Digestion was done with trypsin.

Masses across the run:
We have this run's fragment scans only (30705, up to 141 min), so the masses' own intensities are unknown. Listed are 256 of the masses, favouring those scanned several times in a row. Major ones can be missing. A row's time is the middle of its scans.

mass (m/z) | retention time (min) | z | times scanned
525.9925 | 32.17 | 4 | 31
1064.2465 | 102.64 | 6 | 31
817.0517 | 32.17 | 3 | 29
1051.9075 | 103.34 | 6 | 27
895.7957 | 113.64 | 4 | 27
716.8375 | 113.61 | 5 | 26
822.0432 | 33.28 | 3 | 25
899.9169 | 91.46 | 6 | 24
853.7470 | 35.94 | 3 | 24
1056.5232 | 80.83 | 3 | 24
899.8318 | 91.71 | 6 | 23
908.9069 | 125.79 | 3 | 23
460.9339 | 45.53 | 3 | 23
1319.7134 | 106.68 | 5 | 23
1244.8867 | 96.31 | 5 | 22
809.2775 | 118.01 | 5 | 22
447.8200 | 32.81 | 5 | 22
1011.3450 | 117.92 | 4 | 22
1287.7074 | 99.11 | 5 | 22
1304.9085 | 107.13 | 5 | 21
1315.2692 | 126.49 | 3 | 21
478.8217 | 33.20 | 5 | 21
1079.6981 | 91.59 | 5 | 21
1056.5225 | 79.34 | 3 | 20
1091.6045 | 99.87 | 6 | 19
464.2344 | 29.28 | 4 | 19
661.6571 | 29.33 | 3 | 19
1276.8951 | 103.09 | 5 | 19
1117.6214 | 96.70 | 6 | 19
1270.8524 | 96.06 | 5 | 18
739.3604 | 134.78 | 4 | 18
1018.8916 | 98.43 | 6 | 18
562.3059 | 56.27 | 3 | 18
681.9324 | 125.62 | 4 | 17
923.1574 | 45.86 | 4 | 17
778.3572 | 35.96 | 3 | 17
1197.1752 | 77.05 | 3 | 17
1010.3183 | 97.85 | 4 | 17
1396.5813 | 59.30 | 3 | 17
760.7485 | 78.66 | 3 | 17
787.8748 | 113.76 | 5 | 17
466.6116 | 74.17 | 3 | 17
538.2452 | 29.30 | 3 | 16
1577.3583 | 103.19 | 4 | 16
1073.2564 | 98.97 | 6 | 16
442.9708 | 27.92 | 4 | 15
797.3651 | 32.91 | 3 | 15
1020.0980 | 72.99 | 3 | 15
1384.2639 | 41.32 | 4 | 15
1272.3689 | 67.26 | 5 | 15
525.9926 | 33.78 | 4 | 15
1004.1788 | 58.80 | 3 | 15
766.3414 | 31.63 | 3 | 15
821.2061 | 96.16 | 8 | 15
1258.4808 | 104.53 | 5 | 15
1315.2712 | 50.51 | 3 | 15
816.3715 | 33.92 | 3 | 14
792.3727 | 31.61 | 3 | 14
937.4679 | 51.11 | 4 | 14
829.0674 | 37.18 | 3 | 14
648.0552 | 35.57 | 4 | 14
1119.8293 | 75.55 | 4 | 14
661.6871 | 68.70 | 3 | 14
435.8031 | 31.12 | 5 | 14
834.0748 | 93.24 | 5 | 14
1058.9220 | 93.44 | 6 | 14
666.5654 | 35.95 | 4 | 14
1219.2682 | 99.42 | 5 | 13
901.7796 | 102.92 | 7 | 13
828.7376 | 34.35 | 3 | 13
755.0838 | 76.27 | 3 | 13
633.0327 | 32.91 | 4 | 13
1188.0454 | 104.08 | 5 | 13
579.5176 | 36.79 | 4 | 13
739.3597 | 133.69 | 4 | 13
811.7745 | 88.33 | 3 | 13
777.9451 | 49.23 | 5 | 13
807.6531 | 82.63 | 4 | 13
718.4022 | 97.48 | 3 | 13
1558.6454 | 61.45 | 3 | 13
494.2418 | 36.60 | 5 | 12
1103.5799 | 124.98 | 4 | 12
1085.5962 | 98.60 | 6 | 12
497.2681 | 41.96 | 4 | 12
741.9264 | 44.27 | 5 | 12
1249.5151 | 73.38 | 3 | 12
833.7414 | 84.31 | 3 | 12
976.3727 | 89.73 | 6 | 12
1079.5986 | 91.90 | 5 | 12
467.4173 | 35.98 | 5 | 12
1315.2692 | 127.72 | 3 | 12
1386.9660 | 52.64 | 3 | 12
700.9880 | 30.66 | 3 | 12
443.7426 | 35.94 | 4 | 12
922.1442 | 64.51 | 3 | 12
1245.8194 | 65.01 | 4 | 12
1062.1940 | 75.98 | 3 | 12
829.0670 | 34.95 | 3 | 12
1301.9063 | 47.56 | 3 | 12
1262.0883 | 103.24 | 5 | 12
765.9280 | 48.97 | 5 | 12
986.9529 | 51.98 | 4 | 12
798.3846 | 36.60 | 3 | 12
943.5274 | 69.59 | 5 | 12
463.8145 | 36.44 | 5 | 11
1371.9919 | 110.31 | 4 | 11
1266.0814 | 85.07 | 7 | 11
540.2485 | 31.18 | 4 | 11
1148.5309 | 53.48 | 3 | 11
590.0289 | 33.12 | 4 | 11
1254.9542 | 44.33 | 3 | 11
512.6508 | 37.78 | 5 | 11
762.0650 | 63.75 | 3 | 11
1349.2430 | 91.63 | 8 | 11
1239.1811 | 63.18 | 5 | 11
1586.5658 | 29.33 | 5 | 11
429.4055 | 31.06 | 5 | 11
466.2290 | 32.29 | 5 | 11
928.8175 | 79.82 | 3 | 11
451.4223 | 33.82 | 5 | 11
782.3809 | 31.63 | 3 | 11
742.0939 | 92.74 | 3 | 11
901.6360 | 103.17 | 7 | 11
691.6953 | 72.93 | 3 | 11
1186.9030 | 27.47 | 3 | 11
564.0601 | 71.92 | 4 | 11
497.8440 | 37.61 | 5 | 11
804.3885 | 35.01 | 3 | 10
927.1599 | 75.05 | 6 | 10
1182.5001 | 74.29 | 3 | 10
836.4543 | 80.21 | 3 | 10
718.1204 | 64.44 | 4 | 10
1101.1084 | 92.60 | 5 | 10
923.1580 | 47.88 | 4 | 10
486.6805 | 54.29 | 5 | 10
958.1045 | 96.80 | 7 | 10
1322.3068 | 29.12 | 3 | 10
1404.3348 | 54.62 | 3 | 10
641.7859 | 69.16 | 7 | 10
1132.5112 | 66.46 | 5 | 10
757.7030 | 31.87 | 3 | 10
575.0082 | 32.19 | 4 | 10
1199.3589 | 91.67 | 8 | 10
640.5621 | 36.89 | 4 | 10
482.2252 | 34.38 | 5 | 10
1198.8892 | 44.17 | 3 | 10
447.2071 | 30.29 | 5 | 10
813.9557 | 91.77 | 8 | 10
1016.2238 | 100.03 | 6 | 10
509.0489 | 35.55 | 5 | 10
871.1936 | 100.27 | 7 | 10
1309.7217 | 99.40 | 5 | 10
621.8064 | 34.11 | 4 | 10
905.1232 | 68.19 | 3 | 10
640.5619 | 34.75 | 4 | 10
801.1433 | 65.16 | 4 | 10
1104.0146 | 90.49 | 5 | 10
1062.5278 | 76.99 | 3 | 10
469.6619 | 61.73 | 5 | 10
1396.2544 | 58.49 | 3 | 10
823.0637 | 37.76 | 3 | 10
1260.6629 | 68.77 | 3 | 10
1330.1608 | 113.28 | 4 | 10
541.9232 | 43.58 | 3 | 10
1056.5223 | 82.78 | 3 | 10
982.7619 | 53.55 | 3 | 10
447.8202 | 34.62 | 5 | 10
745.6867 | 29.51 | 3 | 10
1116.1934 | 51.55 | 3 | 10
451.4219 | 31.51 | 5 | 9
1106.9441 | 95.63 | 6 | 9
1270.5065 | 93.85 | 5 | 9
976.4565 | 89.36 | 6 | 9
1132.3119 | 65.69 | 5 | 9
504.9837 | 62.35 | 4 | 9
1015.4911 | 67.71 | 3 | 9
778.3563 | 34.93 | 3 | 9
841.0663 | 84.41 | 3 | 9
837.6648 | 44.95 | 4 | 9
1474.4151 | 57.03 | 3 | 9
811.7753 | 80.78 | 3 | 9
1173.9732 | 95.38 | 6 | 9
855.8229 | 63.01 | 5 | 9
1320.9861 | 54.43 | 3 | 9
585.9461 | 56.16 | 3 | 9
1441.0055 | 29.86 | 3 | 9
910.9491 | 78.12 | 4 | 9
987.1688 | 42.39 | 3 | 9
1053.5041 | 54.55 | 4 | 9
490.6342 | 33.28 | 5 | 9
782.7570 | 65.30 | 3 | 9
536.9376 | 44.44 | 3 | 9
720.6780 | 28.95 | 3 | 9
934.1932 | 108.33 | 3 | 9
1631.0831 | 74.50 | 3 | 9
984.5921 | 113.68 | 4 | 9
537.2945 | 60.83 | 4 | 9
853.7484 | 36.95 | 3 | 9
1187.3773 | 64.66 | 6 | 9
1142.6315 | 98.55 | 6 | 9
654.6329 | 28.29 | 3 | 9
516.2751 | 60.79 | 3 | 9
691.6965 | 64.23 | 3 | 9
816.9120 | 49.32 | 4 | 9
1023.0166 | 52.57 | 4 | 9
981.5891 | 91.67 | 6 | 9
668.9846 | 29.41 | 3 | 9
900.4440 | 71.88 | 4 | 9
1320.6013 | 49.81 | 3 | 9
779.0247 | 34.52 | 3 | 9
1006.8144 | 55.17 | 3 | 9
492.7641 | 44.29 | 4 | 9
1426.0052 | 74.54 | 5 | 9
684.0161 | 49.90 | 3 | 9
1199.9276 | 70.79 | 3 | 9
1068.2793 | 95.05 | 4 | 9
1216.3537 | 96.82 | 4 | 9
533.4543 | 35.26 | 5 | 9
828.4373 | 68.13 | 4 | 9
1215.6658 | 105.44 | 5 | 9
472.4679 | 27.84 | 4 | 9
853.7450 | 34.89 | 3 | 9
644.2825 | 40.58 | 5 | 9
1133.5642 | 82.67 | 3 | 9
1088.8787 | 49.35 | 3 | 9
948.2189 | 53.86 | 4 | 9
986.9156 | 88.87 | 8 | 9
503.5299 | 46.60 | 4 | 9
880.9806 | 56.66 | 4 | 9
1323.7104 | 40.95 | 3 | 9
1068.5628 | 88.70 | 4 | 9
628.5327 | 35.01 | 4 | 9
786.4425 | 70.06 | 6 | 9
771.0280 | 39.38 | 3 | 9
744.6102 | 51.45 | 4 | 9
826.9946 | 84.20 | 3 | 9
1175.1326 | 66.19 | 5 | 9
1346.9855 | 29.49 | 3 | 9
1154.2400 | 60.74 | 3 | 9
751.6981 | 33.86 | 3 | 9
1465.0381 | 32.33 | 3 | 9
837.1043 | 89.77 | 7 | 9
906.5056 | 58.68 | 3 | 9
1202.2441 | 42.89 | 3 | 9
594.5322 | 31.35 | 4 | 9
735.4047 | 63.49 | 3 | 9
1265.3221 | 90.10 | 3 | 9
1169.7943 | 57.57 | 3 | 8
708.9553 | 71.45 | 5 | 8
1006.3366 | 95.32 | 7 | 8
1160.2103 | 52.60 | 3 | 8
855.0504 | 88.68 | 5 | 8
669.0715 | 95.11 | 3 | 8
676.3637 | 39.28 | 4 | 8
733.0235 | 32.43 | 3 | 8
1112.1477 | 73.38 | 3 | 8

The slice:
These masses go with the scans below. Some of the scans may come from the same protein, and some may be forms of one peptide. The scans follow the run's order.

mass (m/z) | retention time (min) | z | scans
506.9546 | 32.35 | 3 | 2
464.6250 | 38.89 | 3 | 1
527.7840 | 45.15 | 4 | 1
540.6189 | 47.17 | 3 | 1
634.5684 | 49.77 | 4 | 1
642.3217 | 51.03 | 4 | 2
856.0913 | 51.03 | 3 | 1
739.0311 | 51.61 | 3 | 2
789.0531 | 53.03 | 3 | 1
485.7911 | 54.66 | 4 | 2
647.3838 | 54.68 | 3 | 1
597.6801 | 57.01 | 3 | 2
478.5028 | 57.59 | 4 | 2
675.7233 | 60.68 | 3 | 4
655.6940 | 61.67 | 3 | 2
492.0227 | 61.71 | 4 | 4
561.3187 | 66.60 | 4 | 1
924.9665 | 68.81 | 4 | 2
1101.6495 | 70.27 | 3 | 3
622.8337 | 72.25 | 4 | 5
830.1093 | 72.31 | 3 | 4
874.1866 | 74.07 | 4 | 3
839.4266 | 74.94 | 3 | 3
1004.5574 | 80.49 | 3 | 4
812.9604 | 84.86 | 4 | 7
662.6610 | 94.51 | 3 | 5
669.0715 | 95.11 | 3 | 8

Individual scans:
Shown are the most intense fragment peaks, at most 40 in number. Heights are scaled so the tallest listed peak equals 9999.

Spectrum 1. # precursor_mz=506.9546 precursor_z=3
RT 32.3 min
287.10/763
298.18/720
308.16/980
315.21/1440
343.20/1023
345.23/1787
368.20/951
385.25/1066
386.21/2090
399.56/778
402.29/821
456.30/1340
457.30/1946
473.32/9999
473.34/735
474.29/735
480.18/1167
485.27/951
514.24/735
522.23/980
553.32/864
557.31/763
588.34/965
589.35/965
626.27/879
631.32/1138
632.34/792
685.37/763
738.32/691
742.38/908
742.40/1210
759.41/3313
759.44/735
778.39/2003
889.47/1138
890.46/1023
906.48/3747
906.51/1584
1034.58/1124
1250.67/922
Annotated peaks: y4 473.32, y8 906.48, y7 759.41, b4 386.21, y4-NH3 456.30, y8-NH3 889.47, y9 1034.58, y3-NH3 385.25, KDV internal 343.20, y5 588.34, b4-H2O 368.20, b5 485.27, y7-NH3 742.38, GND internal 287.10, y6-NH3 685.37, b6-H2O++ 298.18
Match: AAKDVKFGNDARVK
Confidence: fairly high

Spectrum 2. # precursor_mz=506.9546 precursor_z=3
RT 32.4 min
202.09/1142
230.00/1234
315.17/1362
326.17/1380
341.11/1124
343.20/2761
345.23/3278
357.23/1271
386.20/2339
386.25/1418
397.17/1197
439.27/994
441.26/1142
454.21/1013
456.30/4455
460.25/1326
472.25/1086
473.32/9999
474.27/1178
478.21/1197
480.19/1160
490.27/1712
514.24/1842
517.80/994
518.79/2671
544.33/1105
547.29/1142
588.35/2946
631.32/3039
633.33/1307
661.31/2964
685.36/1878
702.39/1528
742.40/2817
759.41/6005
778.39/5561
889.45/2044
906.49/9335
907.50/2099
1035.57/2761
The same precursor as scan 1 and at about the same time. The peaks in common include scan 1's b4, y4, y5, y7 and y8.
Annotated peaks: y4 473.32, y8 906.49, y7 759.41, y4-NH3 456.30, y5 588.35, y7-NH3 742.40, KDV internal 343.20, b4 386.20, y8-NH3 889.45, y6-NH3 685.36, DVKF internal 490.27, y6 702.39, AKD internal 315.17, y9++ 517.80
Match: AAKDVKFGNDARVK
Confidence: high

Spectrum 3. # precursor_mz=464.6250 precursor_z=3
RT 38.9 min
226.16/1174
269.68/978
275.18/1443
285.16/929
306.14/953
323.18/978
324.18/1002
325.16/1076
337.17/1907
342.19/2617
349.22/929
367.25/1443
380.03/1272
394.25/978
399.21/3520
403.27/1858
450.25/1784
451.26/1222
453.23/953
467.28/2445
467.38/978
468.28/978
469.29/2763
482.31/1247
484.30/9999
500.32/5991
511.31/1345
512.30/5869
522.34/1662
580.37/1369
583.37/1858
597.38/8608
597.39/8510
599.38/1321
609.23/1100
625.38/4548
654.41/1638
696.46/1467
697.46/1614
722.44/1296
Annotated peaks: a5 484.30, y6 597.38, a6 597.39, y5 500.32, b5 512.30, b6 625.38, b4 399.21, b3 342.19, y4 403.27, b3-NH3 325.16, b3-H2O 324.18, APPK internal 394.25
Match: GQRGLIVAPPKAGK
Confidence: high

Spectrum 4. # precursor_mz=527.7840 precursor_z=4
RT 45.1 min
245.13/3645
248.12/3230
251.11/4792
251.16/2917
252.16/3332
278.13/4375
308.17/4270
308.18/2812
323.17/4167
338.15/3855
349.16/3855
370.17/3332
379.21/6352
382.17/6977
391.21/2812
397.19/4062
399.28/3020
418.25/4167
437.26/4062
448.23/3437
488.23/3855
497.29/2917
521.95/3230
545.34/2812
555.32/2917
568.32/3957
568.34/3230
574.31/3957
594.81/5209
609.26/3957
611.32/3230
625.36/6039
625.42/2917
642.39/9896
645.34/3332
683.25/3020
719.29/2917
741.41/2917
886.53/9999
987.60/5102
Annotated peaks: y7 886.53, y5 642.39, b8-H2O++ 382.17, b4 379.21, y5-NH3 625.36, b3 308.17, y3-NH3 399.28, y4 545.34
Match: IHGANC[Carbamidomethyl]AGVDKVPFPERIK
Confidence: fairly high

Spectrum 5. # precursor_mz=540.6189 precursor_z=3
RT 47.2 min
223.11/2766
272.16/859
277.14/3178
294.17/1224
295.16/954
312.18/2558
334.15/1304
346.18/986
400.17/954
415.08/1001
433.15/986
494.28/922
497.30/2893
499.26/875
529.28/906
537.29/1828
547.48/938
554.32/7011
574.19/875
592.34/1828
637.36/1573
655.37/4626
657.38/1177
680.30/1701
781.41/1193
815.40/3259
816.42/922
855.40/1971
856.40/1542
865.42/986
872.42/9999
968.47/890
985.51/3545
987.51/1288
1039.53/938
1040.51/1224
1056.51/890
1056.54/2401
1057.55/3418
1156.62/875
Annotated peaks: y8 872.42, y5 554.32, y6 655.37, y9 985.51, y7 815.40, y4 497.30, a2 223.11, y2 312.18, y10 1056.54, y5-NH3 537.29, y6-H2O 637.36, y2-H2O 294.17, b3-H2O 346.18, y9-NH3 968.47
Match: SYLTVAIGC[Carbamidomethyl]TGGKHR
Confidence: high

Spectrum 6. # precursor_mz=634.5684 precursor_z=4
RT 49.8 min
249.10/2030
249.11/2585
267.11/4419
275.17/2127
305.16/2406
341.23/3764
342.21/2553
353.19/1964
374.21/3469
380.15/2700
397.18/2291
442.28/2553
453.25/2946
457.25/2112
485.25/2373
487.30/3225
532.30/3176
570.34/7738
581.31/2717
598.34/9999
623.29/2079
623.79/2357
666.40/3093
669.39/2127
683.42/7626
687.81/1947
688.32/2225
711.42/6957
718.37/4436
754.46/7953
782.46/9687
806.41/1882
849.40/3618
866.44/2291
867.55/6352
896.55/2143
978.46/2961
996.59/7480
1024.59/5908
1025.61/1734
Annotated peaks: b5 598.34, b7 782.46, a7 754.46, a5 570.34, a6 683.42, a9 996.59, b6 711.42, b9 1024.59, y6-NH3 718.37, EH internal 267.11, b3 341.23, y7-NH3 849.40, y4-NH3 532.30, y8-NH3 978.46, b4-NH3 453.25, b5-NH3 581.31, ESY internal 380.15, y2-NH3 305.16, AREQ internal 485.25, y10++ 13C 623.79, y7 866.44, y11++ 13C 688.32, y4++ 275.17, y10++ 623.29, EH-H2O internal 249.10, y11++ 687.81
Match: LAREQLALEHESYEMGEARFR
Confidence: fairly high

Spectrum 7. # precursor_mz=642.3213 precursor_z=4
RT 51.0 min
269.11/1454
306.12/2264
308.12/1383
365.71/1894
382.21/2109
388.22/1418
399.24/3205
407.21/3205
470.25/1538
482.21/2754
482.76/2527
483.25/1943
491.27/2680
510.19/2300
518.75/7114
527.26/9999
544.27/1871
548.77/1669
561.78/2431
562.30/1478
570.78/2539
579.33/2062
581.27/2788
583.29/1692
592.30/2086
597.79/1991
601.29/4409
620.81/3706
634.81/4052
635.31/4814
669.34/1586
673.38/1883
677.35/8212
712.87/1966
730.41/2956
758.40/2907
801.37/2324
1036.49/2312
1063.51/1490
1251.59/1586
Annotated peaks: b8++ 527.26, b8-NH3++ 518.75, b11++ 13C 635.31, y5 601.29, b11++ 634.81, b3 399.24, y3 407.21, b6-NH3 758.40, b9++ 570.78, b9-H2O++ 561.78, y7 801.37, b8-NH3 1036.49, b3-NH3 382.21, b10-NH3++ 597.79, y4 544.27, y10-H2O++ 548.77, y13-H2O++ 669.34, b11-NH3 1251.59, b4 562.30, HM internal 269.11, b6++ 388.22
Match: RLEYRGYDSAGLAVVDAEGHMTR
Confidence: fairly high

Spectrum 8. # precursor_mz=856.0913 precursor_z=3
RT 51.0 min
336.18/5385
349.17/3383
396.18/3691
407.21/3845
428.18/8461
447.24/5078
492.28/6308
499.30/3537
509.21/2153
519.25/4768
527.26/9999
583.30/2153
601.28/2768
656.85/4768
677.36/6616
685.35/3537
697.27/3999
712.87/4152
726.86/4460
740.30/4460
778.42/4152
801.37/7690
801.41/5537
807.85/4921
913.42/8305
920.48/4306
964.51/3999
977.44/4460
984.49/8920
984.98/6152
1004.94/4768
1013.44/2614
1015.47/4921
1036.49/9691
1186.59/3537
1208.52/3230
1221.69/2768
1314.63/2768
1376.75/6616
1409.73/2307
Same neutral mass as scan 7, at another charge and at about the same time. Recurring here: scan 7's b8++, y3, y5 and y7.
Annotated peaks: b8++ 527.26, b8-NH3 1036.49, y7 801.37, y9 1015.47, b13++ 726.86, b7-H2O 920.48, y3 407.21, y5 601.28
Match: RLEYRGYDSAGLAVVDAEGHMTR
Confidence: fairly high

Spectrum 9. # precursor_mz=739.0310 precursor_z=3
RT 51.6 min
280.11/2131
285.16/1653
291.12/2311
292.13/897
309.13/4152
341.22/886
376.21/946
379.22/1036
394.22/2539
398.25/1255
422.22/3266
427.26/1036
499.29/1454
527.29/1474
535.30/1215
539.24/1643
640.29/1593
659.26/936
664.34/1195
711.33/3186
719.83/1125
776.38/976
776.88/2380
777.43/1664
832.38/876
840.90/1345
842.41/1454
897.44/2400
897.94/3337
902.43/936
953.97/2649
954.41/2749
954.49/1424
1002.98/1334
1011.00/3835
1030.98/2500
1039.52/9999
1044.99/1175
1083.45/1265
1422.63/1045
Annotated peaks: y18++ 1039.52, b3 309.13, y17++ 1011.00, y15++ 13C 897.94, b4 422.22, y6 711.33, y8 954.41, y16++ 953.97, a4 394.22, y15++ 897.44, b3-H2O 291.12, b7 777.43, GNI internal 285.16, y4 539.24, y5 640.29, y14++ 840.90, y9 1083.45, b5 535.30, b6 664.34, y12++ 719.83, LEIA internal 427.26, y13++ 776.38, NIL internal 341.22, y14-NH3++ 832.38
Match: HGNILEIAQRENEATC[Carbamidomethyl]FGR
Confidence: high

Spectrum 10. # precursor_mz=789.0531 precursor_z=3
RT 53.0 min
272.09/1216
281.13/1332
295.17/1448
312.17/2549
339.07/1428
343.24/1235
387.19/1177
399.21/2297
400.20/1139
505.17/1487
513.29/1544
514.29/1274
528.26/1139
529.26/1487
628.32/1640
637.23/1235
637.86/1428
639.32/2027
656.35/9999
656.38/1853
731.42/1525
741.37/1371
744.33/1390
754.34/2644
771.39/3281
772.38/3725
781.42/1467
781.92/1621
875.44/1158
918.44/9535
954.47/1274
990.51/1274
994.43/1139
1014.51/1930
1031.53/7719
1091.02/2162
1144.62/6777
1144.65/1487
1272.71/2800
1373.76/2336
Annotated peaks: y5 656.35, y7 918.44, y8 1031.53, y9 1144.62, y6 771.39, y10 1272.71, y6-NH3 754.34, y2 312.17, y11 1373.76, y3 399.21, y19++ 1091.02, y5-NH3 639.32, y8-NH3 1014.51, y13++ 13C 781.92, y13++ 781.42, y16++ 954.47, TKL internal 343.24, y4 528.26
Match: AIASDC[Carbamidomethyl]ADGMTKLIFDKESHR
Confidence: high

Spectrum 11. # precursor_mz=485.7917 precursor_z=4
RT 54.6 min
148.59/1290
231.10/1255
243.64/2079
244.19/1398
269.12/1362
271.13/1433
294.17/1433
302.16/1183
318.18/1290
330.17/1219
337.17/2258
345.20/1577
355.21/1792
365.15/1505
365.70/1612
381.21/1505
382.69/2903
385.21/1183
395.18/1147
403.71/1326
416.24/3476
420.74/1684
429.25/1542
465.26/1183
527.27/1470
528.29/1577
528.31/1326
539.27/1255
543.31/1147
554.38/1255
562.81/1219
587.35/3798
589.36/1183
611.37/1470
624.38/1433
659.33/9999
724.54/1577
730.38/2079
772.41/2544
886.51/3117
Annotated peaks: b5 659.33, b3 416.24, b6 772.41, y3 355.21, RKQD internal 528.29, b4-NH3 527.27, y5 611.37, b2-NH3 271.13, b5++ 330.17, b9-H2O++ 543.31
Match: MRKQDIIFAILKQHAK
Confidence: fairly high

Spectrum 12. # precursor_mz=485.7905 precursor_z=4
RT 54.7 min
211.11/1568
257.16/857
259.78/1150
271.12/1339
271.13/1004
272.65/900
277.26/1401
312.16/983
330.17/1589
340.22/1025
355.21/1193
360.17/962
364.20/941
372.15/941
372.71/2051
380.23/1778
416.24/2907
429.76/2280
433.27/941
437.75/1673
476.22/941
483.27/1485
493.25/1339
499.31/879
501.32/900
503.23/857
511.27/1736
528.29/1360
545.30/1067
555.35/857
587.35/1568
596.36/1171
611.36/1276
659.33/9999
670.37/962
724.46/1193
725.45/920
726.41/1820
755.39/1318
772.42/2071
The same precursor as scan 11 and at about the same time. The peaks in common include scan 11's b3, b5, b5++, b6, y3 and y5.
Annotated peaks: b5 659.33, b3 416.24, b6 772.42, b5++ 330.17, y4 483.27, RKQD internal 528.29, b2-NH3 271.12, b6-NH3 755.39, y5 611.36, y3 355.21, y6 724.46, b4++ 272.65, KQ internal 257.16
Match: MRKQDIIFAILKQHAK
Confidence: high

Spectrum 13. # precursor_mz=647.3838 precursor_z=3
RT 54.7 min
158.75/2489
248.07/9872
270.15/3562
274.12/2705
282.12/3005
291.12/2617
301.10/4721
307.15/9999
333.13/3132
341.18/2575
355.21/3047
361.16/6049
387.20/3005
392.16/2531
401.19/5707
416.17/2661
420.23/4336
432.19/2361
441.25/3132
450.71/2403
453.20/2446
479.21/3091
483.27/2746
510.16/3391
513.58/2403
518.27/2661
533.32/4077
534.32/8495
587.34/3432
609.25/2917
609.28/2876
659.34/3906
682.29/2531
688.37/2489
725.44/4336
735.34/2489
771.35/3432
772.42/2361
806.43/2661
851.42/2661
The same neutral mass as scan 12, at another charge and at about the same time. Shared peaks include scan 12's b5, b6, y3 and y4.
Annotated peaks: b5 659.34, y3 355.21, y4 483.27, b6 772.42
Match: MRKQDIIFAILKQHAK
Confidence: fairly high

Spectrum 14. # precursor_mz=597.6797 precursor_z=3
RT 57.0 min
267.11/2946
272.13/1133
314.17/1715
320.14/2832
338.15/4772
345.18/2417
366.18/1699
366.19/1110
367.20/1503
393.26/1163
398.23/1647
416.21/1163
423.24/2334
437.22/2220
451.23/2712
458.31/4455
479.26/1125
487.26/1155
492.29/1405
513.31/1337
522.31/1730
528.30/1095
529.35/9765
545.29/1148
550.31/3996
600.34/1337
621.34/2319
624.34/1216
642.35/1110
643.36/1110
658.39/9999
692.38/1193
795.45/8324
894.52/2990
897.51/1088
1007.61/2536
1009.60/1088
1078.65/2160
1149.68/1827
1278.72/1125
Annotated peaks: y6 658.39, y5 529.35, y7 795.45, y4 458.31, y8 894.52, HE internal 267.11, HEAL internal 451.23, y9 1007.61, VHEA internal 437.22, y10 1078.65, y11 1149.68, EAL internal 314.17, y7++ 398.23, b4-H2O 367.20, b5 513.31, b6-H2O 624.34, LVHE internal 479.26, y12 1278.72, b6 642.35, b9 897.51
Match: PSLSKEAALVHEALVAR
Confidence: high

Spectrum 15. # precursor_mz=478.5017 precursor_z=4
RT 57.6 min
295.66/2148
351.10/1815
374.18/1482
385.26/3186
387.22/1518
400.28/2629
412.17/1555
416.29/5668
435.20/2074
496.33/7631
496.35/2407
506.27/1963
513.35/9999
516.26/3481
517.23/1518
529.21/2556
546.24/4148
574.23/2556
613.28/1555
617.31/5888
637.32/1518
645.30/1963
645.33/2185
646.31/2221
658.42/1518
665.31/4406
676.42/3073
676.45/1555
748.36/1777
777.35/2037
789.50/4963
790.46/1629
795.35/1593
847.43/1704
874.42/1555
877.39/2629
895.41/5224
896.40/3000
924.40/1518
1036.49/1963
Annotated peaks: y4 513.35, y4-NH3 496.33, y3 416.29, y6 789.50, RVME internal 516.26, y5 676.42, YDR internal 435.20, b12++ 748.36, y13-H2O++ 847.43, b14-NH3++ 874.42, RVM internal 387.22
Match: AQYDRVMEELYPRLK
Confidence: fairly high

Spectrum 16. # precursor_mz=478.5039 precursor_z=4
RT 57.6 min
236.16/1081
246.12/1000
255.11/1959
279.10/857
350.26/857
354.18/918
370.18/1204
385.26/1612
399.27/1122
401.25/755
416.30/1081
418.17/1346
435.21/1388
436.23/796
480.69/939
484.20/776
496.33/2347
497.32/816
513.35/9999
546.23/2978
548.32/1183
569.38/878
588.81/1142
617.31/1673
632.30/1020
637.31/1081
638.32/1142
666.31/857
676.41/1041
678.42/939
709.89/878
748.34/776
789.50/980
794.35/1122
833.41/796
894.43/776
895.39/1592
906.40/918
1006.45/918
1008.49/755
Same precursor as scan 15 and at about the same time. Shared peaks include that scan's b12++, y3, y4, y5 and y6.
Annotated peaks: y4 513.35, y4-NH3 496.33, y3-NH3 399.27, y3 416.30, y5 676.41, y6 789.50, b12++ 748.34
Match: AQYDRVMEELYPRLK
Confidence: fairly high

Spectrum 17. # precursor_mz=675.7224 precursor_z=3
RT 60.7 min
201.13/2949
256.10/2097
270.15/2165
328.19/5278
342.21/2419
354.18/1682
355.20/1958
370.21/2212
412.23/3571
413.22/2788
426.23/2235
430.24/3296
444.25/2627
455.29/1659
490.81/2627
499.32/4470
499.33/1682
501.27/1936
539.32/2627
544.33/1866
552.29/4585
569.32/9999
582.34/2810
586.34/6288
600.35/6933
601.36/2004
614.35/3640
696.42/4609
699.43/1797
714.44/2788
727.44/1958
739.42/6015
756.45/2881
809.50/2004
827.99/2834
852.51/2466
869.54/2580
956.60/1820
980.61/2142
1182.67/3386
Annotated peaks: y5-NH3 569.32, y11++ 600.35, y5 586.34, y7-NH3 739.42, VDL internal 328.19, y9++ 499.32, PGTR internal 412.23, y11-NH3 1182.67, IS internal 201.13, y7 756.45, y9-NH3++ 490.81, y8 869.54, y8-NH3 852.51, DLI internal 342.21, y9-NH3 980.61, b3-NH3 256.10, y6 699.43, b4-H2O 354.18, DLII internal 455.29
Match: SNAVDLIISDKIGLPGTRR
Confidence: fairly high

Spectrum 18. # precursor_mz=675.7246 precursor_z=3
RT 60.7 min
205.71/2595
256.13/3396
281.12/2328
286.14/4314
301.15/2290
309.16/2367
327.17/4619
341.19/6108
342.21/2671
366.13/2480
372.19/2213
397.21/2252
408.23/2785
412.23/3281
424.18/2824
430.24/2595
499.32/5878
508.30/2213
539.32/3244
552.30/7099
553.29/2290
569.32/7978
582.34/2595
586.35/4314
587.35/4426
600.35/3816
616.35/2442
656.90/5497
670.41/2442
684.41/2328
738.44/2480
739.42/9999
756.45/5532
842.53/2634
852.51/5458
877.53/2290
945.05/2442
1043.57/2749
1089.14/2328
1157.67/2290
Same precursor as scan 17 and at about the same time. The peaks in common include that scan's y5, y7, y9++ and y11++.
Annotated peaks: y7-NH3 739.42, y5-NH3 569.32, y9++ 499.32, y7 756.45, y8-NH3 852.51, y5 586.35, y11++ 600.35, PGT internal 256.13, PGTR internal 412.23, y7-H2O 738.44, b4 372.19
Match: SNAVDLIISDKIGLPGTRR
Confidence: fairly high

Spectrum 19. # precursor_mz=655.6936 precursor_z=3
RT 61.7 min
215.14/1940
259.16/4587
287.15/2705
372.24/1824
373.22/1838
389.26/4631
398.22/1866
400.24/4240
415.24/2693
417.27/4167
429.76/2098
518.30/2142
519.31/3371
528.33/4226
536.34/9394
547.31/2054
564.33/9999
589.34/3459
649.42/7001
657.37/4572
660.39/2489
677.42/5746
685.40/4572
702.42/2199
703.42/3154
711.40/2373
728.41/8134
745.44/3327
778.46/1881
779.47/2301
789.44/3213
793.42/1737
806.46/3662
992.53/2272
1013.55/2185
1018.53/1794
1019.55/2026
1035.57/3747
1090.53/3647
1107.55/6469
Annotated peaks: b4 564.33, a4 536.34, y6-NH3 728.41, a5 649.42, b9 1107.55, b5 677.42, a3 389.26, y5-NH3 657.37, b3-NH3 400.24, y4-NH3 528.33, b3 417.27, b6 806.46, b9-NH3 1090.53, y6 745.44, b6-NH3 789.44, b2-NH3 287.15, y3-NH3 415.24, b5-NH3 660.39, b8 992.53, y9-NH3 1013.55, y7++ 429.76, b4-NH3 547.31, IT internal 215.14, a6 778.46, y6++ 373.22
Match: RFIFLEEGDIAEITRR
Confidence: fairly high

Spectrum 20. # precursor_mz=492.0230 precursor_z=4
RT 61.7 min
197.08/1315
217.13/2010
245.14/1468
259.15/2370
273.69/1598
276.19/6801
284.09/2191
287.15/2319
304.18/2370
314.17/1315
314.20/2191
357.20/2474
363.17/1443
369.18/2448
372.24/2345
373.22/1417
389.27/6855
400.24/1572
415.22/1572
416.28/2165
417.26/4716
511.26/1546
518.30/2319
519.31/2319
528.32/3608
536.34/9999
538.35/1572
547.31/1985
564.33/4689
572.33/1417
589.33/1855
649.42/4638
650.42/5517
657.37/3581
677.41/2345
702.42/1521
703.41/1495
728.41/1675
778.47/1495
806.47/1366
The same neutral mass as scan 19, in a different charge state and at about the same time. The peaks in common include that scan's b3, b4, b5, b6 and y6++.
Annotated peaks: a4 536.34, a3 389.27, a2 276.19, b3 417.26, b4 564.33, a5 649.42, y4-NH3 528.32, y5-NH3 657.37, b2 304.18, b5 677.41, b2-NH3 287.15, y2-NH3 314.20, b4-NH3 547.31, y6-NH3 728.41, b3-NH3 400.24, AEIT internal 415.22, a6 778.47, y6++ 373.22, b6 806.47
Match: RFIFLEEGDIAEITRR
Confidence: fairly high

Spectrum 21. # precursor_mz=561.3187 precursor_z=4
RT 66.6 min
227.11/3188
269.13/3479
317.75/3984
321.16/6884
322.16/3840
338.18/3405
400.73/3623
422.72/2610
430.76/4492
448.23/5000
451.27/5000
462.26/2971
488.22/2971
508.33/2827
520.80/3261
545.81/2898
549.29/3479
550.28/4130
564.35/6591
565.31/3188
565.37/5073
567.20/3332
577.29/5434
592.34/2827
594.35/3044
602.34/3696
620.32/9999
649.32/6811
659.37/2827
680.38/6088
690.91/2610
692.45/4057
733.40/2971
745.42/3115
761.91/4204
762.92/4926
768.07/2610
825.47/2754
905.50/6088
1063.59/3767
Annotated peaks: y2-NH3 321.16, y4 564.35, b4 448.23, y3 451.27, y5 692.45, y2 338.18, y8++ 520.80, b8-H2O++ 422.72, y11++ 690.91
Match: GFSREAITAIRNAYKLIYR
Confidence: fairly high

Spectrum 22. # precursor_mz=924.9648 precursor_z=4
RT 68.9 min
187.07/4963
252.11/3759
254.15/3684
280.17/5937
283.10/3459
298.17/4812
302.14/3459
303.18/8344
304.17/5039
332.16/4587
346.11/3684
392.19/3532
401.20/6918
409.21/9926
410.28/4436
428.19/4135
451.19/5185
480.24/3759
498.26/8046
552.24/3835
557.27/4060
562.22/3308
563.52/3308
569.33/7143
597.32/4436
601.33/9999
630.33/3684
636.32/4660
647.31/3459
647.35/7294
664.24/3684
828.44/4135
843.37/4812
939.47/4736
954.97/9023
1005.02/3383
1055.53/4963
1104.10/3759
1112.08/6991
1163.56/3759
Annotated peaks: y11++ 601.33, y17++ 954.97, y3 303.18, PVTEA internal 498.26, y6 647.35, VTEA internal 401.20, PAY internal 332.16, y8-H2O 828.44, y6-NH3 630.33, b3 302.14, b5-H2O 562.22
Match: TAEDYLGEPVTEAVITVPAYFNDAQRQATKDAGR
Confidence: low

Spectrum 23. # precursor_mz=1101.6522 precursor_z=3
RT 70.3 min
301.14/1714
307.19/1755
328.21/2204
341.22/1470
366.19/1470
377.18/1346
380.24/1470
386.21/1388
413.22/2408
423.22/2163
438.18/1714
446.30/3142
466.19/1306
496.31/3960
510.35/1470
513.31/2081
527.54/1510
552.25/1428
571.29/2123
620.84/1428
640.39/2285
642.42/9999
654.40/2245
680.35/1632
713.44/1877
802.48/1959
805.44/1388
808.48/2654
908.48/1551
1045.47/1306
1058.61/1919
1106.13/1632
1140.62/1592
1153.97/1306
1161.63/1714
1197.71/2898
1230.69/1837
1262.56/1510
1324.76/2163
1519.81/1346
Annotated peaks: y6 642.42, y4 446.30, b12 1324.76
Match: LLGQTSVDRLLQLSQGQAVKGNQLLPVSLVK
Confidence: low

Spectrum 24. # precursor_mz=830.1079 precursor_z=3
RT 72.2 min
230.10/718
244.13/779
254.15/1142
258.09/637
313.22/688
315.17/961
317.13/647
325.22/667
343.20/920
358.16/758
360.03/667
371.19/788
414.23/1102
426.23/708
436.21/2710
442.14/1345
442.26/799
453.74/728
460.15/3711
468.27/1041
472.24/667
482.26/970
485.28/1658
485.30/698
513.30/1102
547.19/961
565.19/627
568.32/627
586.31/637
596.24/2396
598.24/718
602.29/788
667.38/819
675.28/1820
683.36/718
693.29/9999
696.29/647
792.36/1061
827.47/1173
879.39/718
Annotated peaks: y6 693.29, PC[Carbamidomethyl]SD internal 460.15, y4 436.21, y5 596.24, y6-H2O 675.28, b5 485.28, b9 827.47, b4 414.23, y7 792.36, DKA internal 315.17, PC[Carbamidomethyl]SDS internal 547.19, b7++ 343.20, b7-H2O 667.38, AAVE internal 371.19, DK internal 244.13, VEE internal 358.16, PC[Carbamidomethyl]-CO internal 230.10, y8 879.39, LKA internal 313.22, PC[Carbamidomethyl] internal 258.09
Match: GIDKAVTAAVEELKALSVPC[Carbamidomethyl]SDSK
Confidence: fairly high

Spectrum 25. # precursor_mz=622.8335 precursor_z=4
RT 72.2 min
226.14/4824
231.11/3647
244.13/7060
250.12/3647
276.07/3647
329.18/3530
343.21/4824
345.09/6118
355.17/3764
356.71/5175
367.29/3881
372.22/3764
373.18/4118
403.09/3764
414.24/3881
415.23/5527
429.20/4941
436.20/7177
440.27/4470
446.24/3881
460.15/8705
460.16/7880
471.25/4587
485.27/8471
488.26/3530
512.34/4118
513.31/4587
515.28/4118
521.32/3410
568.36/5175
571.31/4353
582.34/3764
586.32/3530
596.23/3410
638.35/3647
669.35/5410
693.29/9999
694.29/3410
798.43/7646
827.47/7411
The same neutral mass as scan 24, at another charge and at about the same time. Recurring here: that scan's b4, b5, b9, y4 and y6.
Annotated peaks: y6 693.29, PC[Carbamidomethyl]SD internal 460.15, b5 485.27, b9 827.47, y4 436.20, b4 414.24, y5 596.23
Match: GIDKAVTAAVEELKALSVPC[Carbamidomethyl]SDSK
Confidence: fairly high

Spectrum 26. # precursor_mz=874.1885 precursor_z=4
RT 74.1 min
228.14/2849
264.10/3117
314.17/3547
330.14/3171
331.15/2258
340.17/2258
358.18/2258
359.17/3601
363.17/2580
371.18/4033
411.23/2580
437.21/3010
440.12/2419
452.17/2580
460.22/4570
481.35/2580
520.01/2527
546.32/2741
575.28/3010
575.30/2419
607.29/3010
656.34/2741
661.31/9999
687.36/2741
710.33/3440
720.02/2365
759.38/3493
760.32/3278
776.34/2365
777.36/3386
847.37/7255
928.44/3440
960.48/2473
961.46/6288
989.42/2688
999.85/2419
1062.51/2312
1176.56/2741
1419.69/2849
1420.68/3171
Annotated peaks: y5 661.31, y7 847.37, b4 460.22, PFN internal 359.17, ELA internal 314.17, y12++ 710.33, y12 13C 1420.68, LADH internal 437.21, y12 1419.69, b6 687.36, y6 776.34, y5++ 331.15
Match: MNTINIAKNDFSDIELAAIPFNTLADHYGER
Confidence: low

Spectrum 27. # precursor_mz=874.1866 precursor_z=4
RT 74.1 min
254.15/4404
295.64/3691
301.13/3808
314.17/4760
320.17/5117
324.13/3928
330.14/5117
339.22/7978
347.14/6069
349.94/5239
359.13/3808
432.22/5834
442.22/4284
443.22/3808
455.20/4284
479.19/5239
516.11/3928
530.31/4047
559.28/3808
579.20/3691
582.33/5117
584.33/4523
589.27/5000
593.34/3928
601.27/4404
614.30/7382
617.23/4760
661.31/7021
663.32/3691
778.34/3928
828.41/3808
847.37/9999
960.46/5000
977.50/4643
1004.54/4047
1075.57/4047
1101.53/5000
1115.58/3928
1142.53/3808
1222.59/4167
Annotated peaks: y7 847.37, y5 661.31, b3 347.14, y8 960.46
Match: MNTINIAKNDFSDIELAAIPFNTLADHYGER
Confidence: low

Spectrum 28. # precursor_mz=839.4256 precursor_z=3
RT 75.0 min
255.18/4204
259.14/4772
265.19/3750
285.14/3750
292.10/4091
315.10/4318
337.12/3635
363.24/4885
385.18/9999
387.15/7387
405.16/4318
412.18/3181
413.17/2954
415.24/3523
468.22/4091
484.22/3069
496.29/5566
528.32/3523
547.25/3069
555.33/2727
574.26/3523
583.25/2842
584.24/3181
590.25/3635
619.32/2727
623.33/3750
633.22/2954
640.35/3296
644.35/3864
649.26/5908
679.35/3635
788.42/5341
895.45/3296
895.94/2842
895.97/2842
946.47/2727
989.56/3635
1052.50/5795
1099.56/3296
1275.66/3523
Annotated peaks: y18++ 1052.50, y6-NH3 788.42, y2-NH3 259.14, y8 989.56, y3-NH3 415.24, y4-NH3 528.32, y10-H2O++ 619.32
Match: ADLIVDTSEMSVHELAEMLRTR
Confidence: low

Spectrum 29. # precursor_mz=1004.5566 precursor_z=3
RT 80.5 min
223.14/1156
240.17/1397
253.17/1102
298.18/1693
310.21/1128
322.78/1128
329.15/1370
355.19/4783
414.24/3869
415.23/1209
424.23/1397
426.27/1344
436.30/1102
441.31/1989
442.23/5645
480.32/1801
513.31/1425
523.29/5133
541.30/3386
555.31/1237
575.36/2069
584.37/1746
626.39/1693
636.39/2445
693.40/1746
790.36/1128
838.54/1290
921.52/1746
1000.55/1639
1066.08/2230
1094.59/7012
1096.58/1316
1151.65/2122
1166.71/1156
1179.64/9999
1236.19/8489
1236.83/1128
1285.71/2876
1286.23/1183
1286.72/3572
Annotated peaks: y22++ 1179.64, y23++ 1236.19, y20++ 1094.59, b5 442.23, b6-H2O 523.29, a5 414.24, b6 541.30, y24++ 1285.71, y19++ 1066.08, y10-NH3++ 575.36, PLVIG internal 480.32, b8-H2O 693.40, SPL internal 298.18, y18++ 1000.55, a6 513.31, b5-H2O 424.23, b4 329.15
Match: SGSPLVIGLGMGENFIASDQLALLPVTRR
Confidence: fairly high

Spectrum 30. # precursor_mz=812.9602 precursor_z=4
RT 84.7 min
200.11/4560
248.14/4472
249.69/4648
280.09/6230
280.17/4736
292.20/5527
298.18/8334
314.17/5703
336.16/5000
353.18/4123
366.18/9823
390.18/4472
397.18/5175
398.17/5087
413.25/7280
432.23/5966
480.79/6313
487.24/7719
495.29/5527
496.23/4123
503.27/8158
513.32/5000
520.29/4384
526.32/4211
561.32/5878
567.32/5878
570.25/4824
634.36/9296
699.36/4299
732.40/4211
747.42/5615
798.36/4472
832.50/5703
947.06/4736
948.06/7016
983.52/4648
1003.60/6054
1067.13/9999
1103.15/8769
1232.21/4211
Annotated peaks: y19++ 1067.13, y10++ 634.36, b3-H2O 298.18, y4-NH3 503.27, ALVE internal 413.25, y14++ 832.50, y6 747.42, y3-NH3 390.18, y4 520.29, b7 732.40
Match: TTLLMATGQQAGALVEALLVLRNHNLIMTR
Confidence: low

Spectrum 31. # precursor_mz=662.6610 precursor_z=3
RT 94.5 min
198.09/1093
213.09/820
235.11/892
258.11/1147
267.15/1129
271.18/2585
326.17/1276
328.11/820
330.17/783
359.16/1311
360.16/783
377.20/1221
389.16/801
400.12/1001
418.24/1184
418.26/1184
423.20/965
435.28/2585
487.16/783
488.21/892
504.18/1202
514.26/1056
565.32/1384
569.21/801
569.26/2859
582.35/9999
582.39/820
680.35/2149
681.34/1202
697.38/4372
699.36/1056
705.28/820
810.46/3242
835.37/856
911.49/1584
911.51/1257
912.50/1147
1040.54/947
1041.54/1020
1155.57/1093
Annotated peaks: y4 582.35, y5 697.38, y6 810.46, y2-NH3 271.18, y3 435.28, y5-NH3 680.35, y7 911.49, y4-NH3 565.32, DMQE internal 504.18, y3-NH3 418.24, QE internal 258.11, y9 1155.57, y8 13C 1041.54, y8 1040.54, b4 488.21, b3 360.16
Match: IDMQETIDETLDFFLR
Confidence: high

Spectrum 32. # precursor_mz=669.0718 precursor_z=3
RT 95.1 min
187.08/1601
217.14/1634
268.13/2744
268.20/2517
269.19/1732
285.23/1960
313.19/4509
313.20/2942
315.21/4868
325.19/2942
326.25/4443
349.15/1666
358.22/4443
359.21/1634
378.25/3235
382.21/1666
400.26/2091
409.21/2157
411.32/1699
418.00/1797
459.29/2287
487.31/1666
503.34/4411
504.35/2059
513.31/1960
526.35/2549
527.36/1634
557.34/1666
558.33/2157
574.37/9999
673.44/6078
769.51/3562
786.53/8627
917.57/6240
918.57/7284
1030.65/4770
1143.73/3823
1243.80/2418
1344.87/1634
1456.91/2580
Annotated peaks: y5 574.37, y7 786.53, y8 13C 918.57, y8 917.57, y6 673.44, y9 1030.65, VLL internal 326.25, LLM internal 358.22, y4 503.34, y10 1143.73, y8++ 459.29, AKLS internal 400.26, y5-NH3 557.34
Match: AFTTQLTVLLMLVAKLSR
Confidence: fairly high

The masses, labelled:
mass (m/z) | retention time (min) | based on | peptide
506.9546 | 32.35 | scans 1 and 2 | AAKDVKFGNDARVK
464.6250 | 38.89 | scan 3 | GQRGLIVAPPKAGK
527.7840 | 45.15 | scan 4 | IHGANC[Carbamidomethyl]AGVDKVPFPERIK
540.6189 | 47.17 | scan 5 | SYLTVAIGC[Carbamidomethyl]TGGKHR
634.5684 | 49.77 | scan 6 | LAREQLALEHESYEMGEARFR
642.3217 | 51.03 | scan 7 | RLEYRGYDSAGLAVVDAEGHMTR
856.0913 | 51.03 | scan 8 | RLEYRGYDSAGLAVVDAEGHMTR
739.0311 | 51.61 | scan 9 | HGNILEIAQRENEATC[Carbamidomethyl]FGR
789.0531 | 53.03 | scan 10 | AIASDC[Carbamidomethyl]ADGMTKLIFDKESHR
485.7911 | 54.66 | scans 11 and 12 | MRKQDIIFAILKQHAK
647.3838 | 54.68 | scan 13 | MRKQDIIFAILKQHAK
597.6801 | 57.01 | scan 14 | PSLSKEAALVHEALVAR
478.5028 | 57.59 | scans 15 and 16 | AQYDRVMEELYPRLK
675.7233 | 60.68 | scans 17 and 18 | SNAVDLIISDKIGLPGTRR
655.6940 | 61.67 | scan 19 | RFIFLEEGDIAEITRR
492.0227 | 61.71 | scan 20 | RFIFLEEGDIAEITRR
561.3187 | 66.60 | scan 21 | GFSREAITAIRNAYKLIYR
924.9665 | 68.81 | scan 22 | TAEDYLGEPVTEAVITVPAYFNDAQRQATKDAGR (uncertain)
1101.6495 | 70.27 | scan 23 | LLGQTSVDRLLQLSQGQAVKGNQLLPVSLVK (uncertain)
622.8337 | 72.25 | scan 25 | GIDKAVTAAVEELKALSVPC[Carbamidomethyl]SDSK
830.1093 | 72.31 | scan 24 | GIDKAVTAAVEELKALSVPC[Carbamidomethyl]SDSK
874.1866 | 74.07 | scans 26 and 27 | MNTINIAKNDFSDIELAAIPFNTLADHYGER (uncertain)
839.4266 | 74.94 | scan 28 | ADLIVDTSEMSVHELAEMLRTR (uncertain)
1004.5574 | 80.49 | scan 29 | SGSPLVIGLGMGENFIASDQLALLPVTRR
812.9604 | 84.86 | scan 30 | TTLLMATGQQAGALVEALLVLRNHNLIMTR (uncertain)
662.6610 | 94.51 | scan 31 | IDMQETIDETLDFFLR
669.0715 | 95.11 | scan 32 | AFTTQLTVLLMLVAKLSR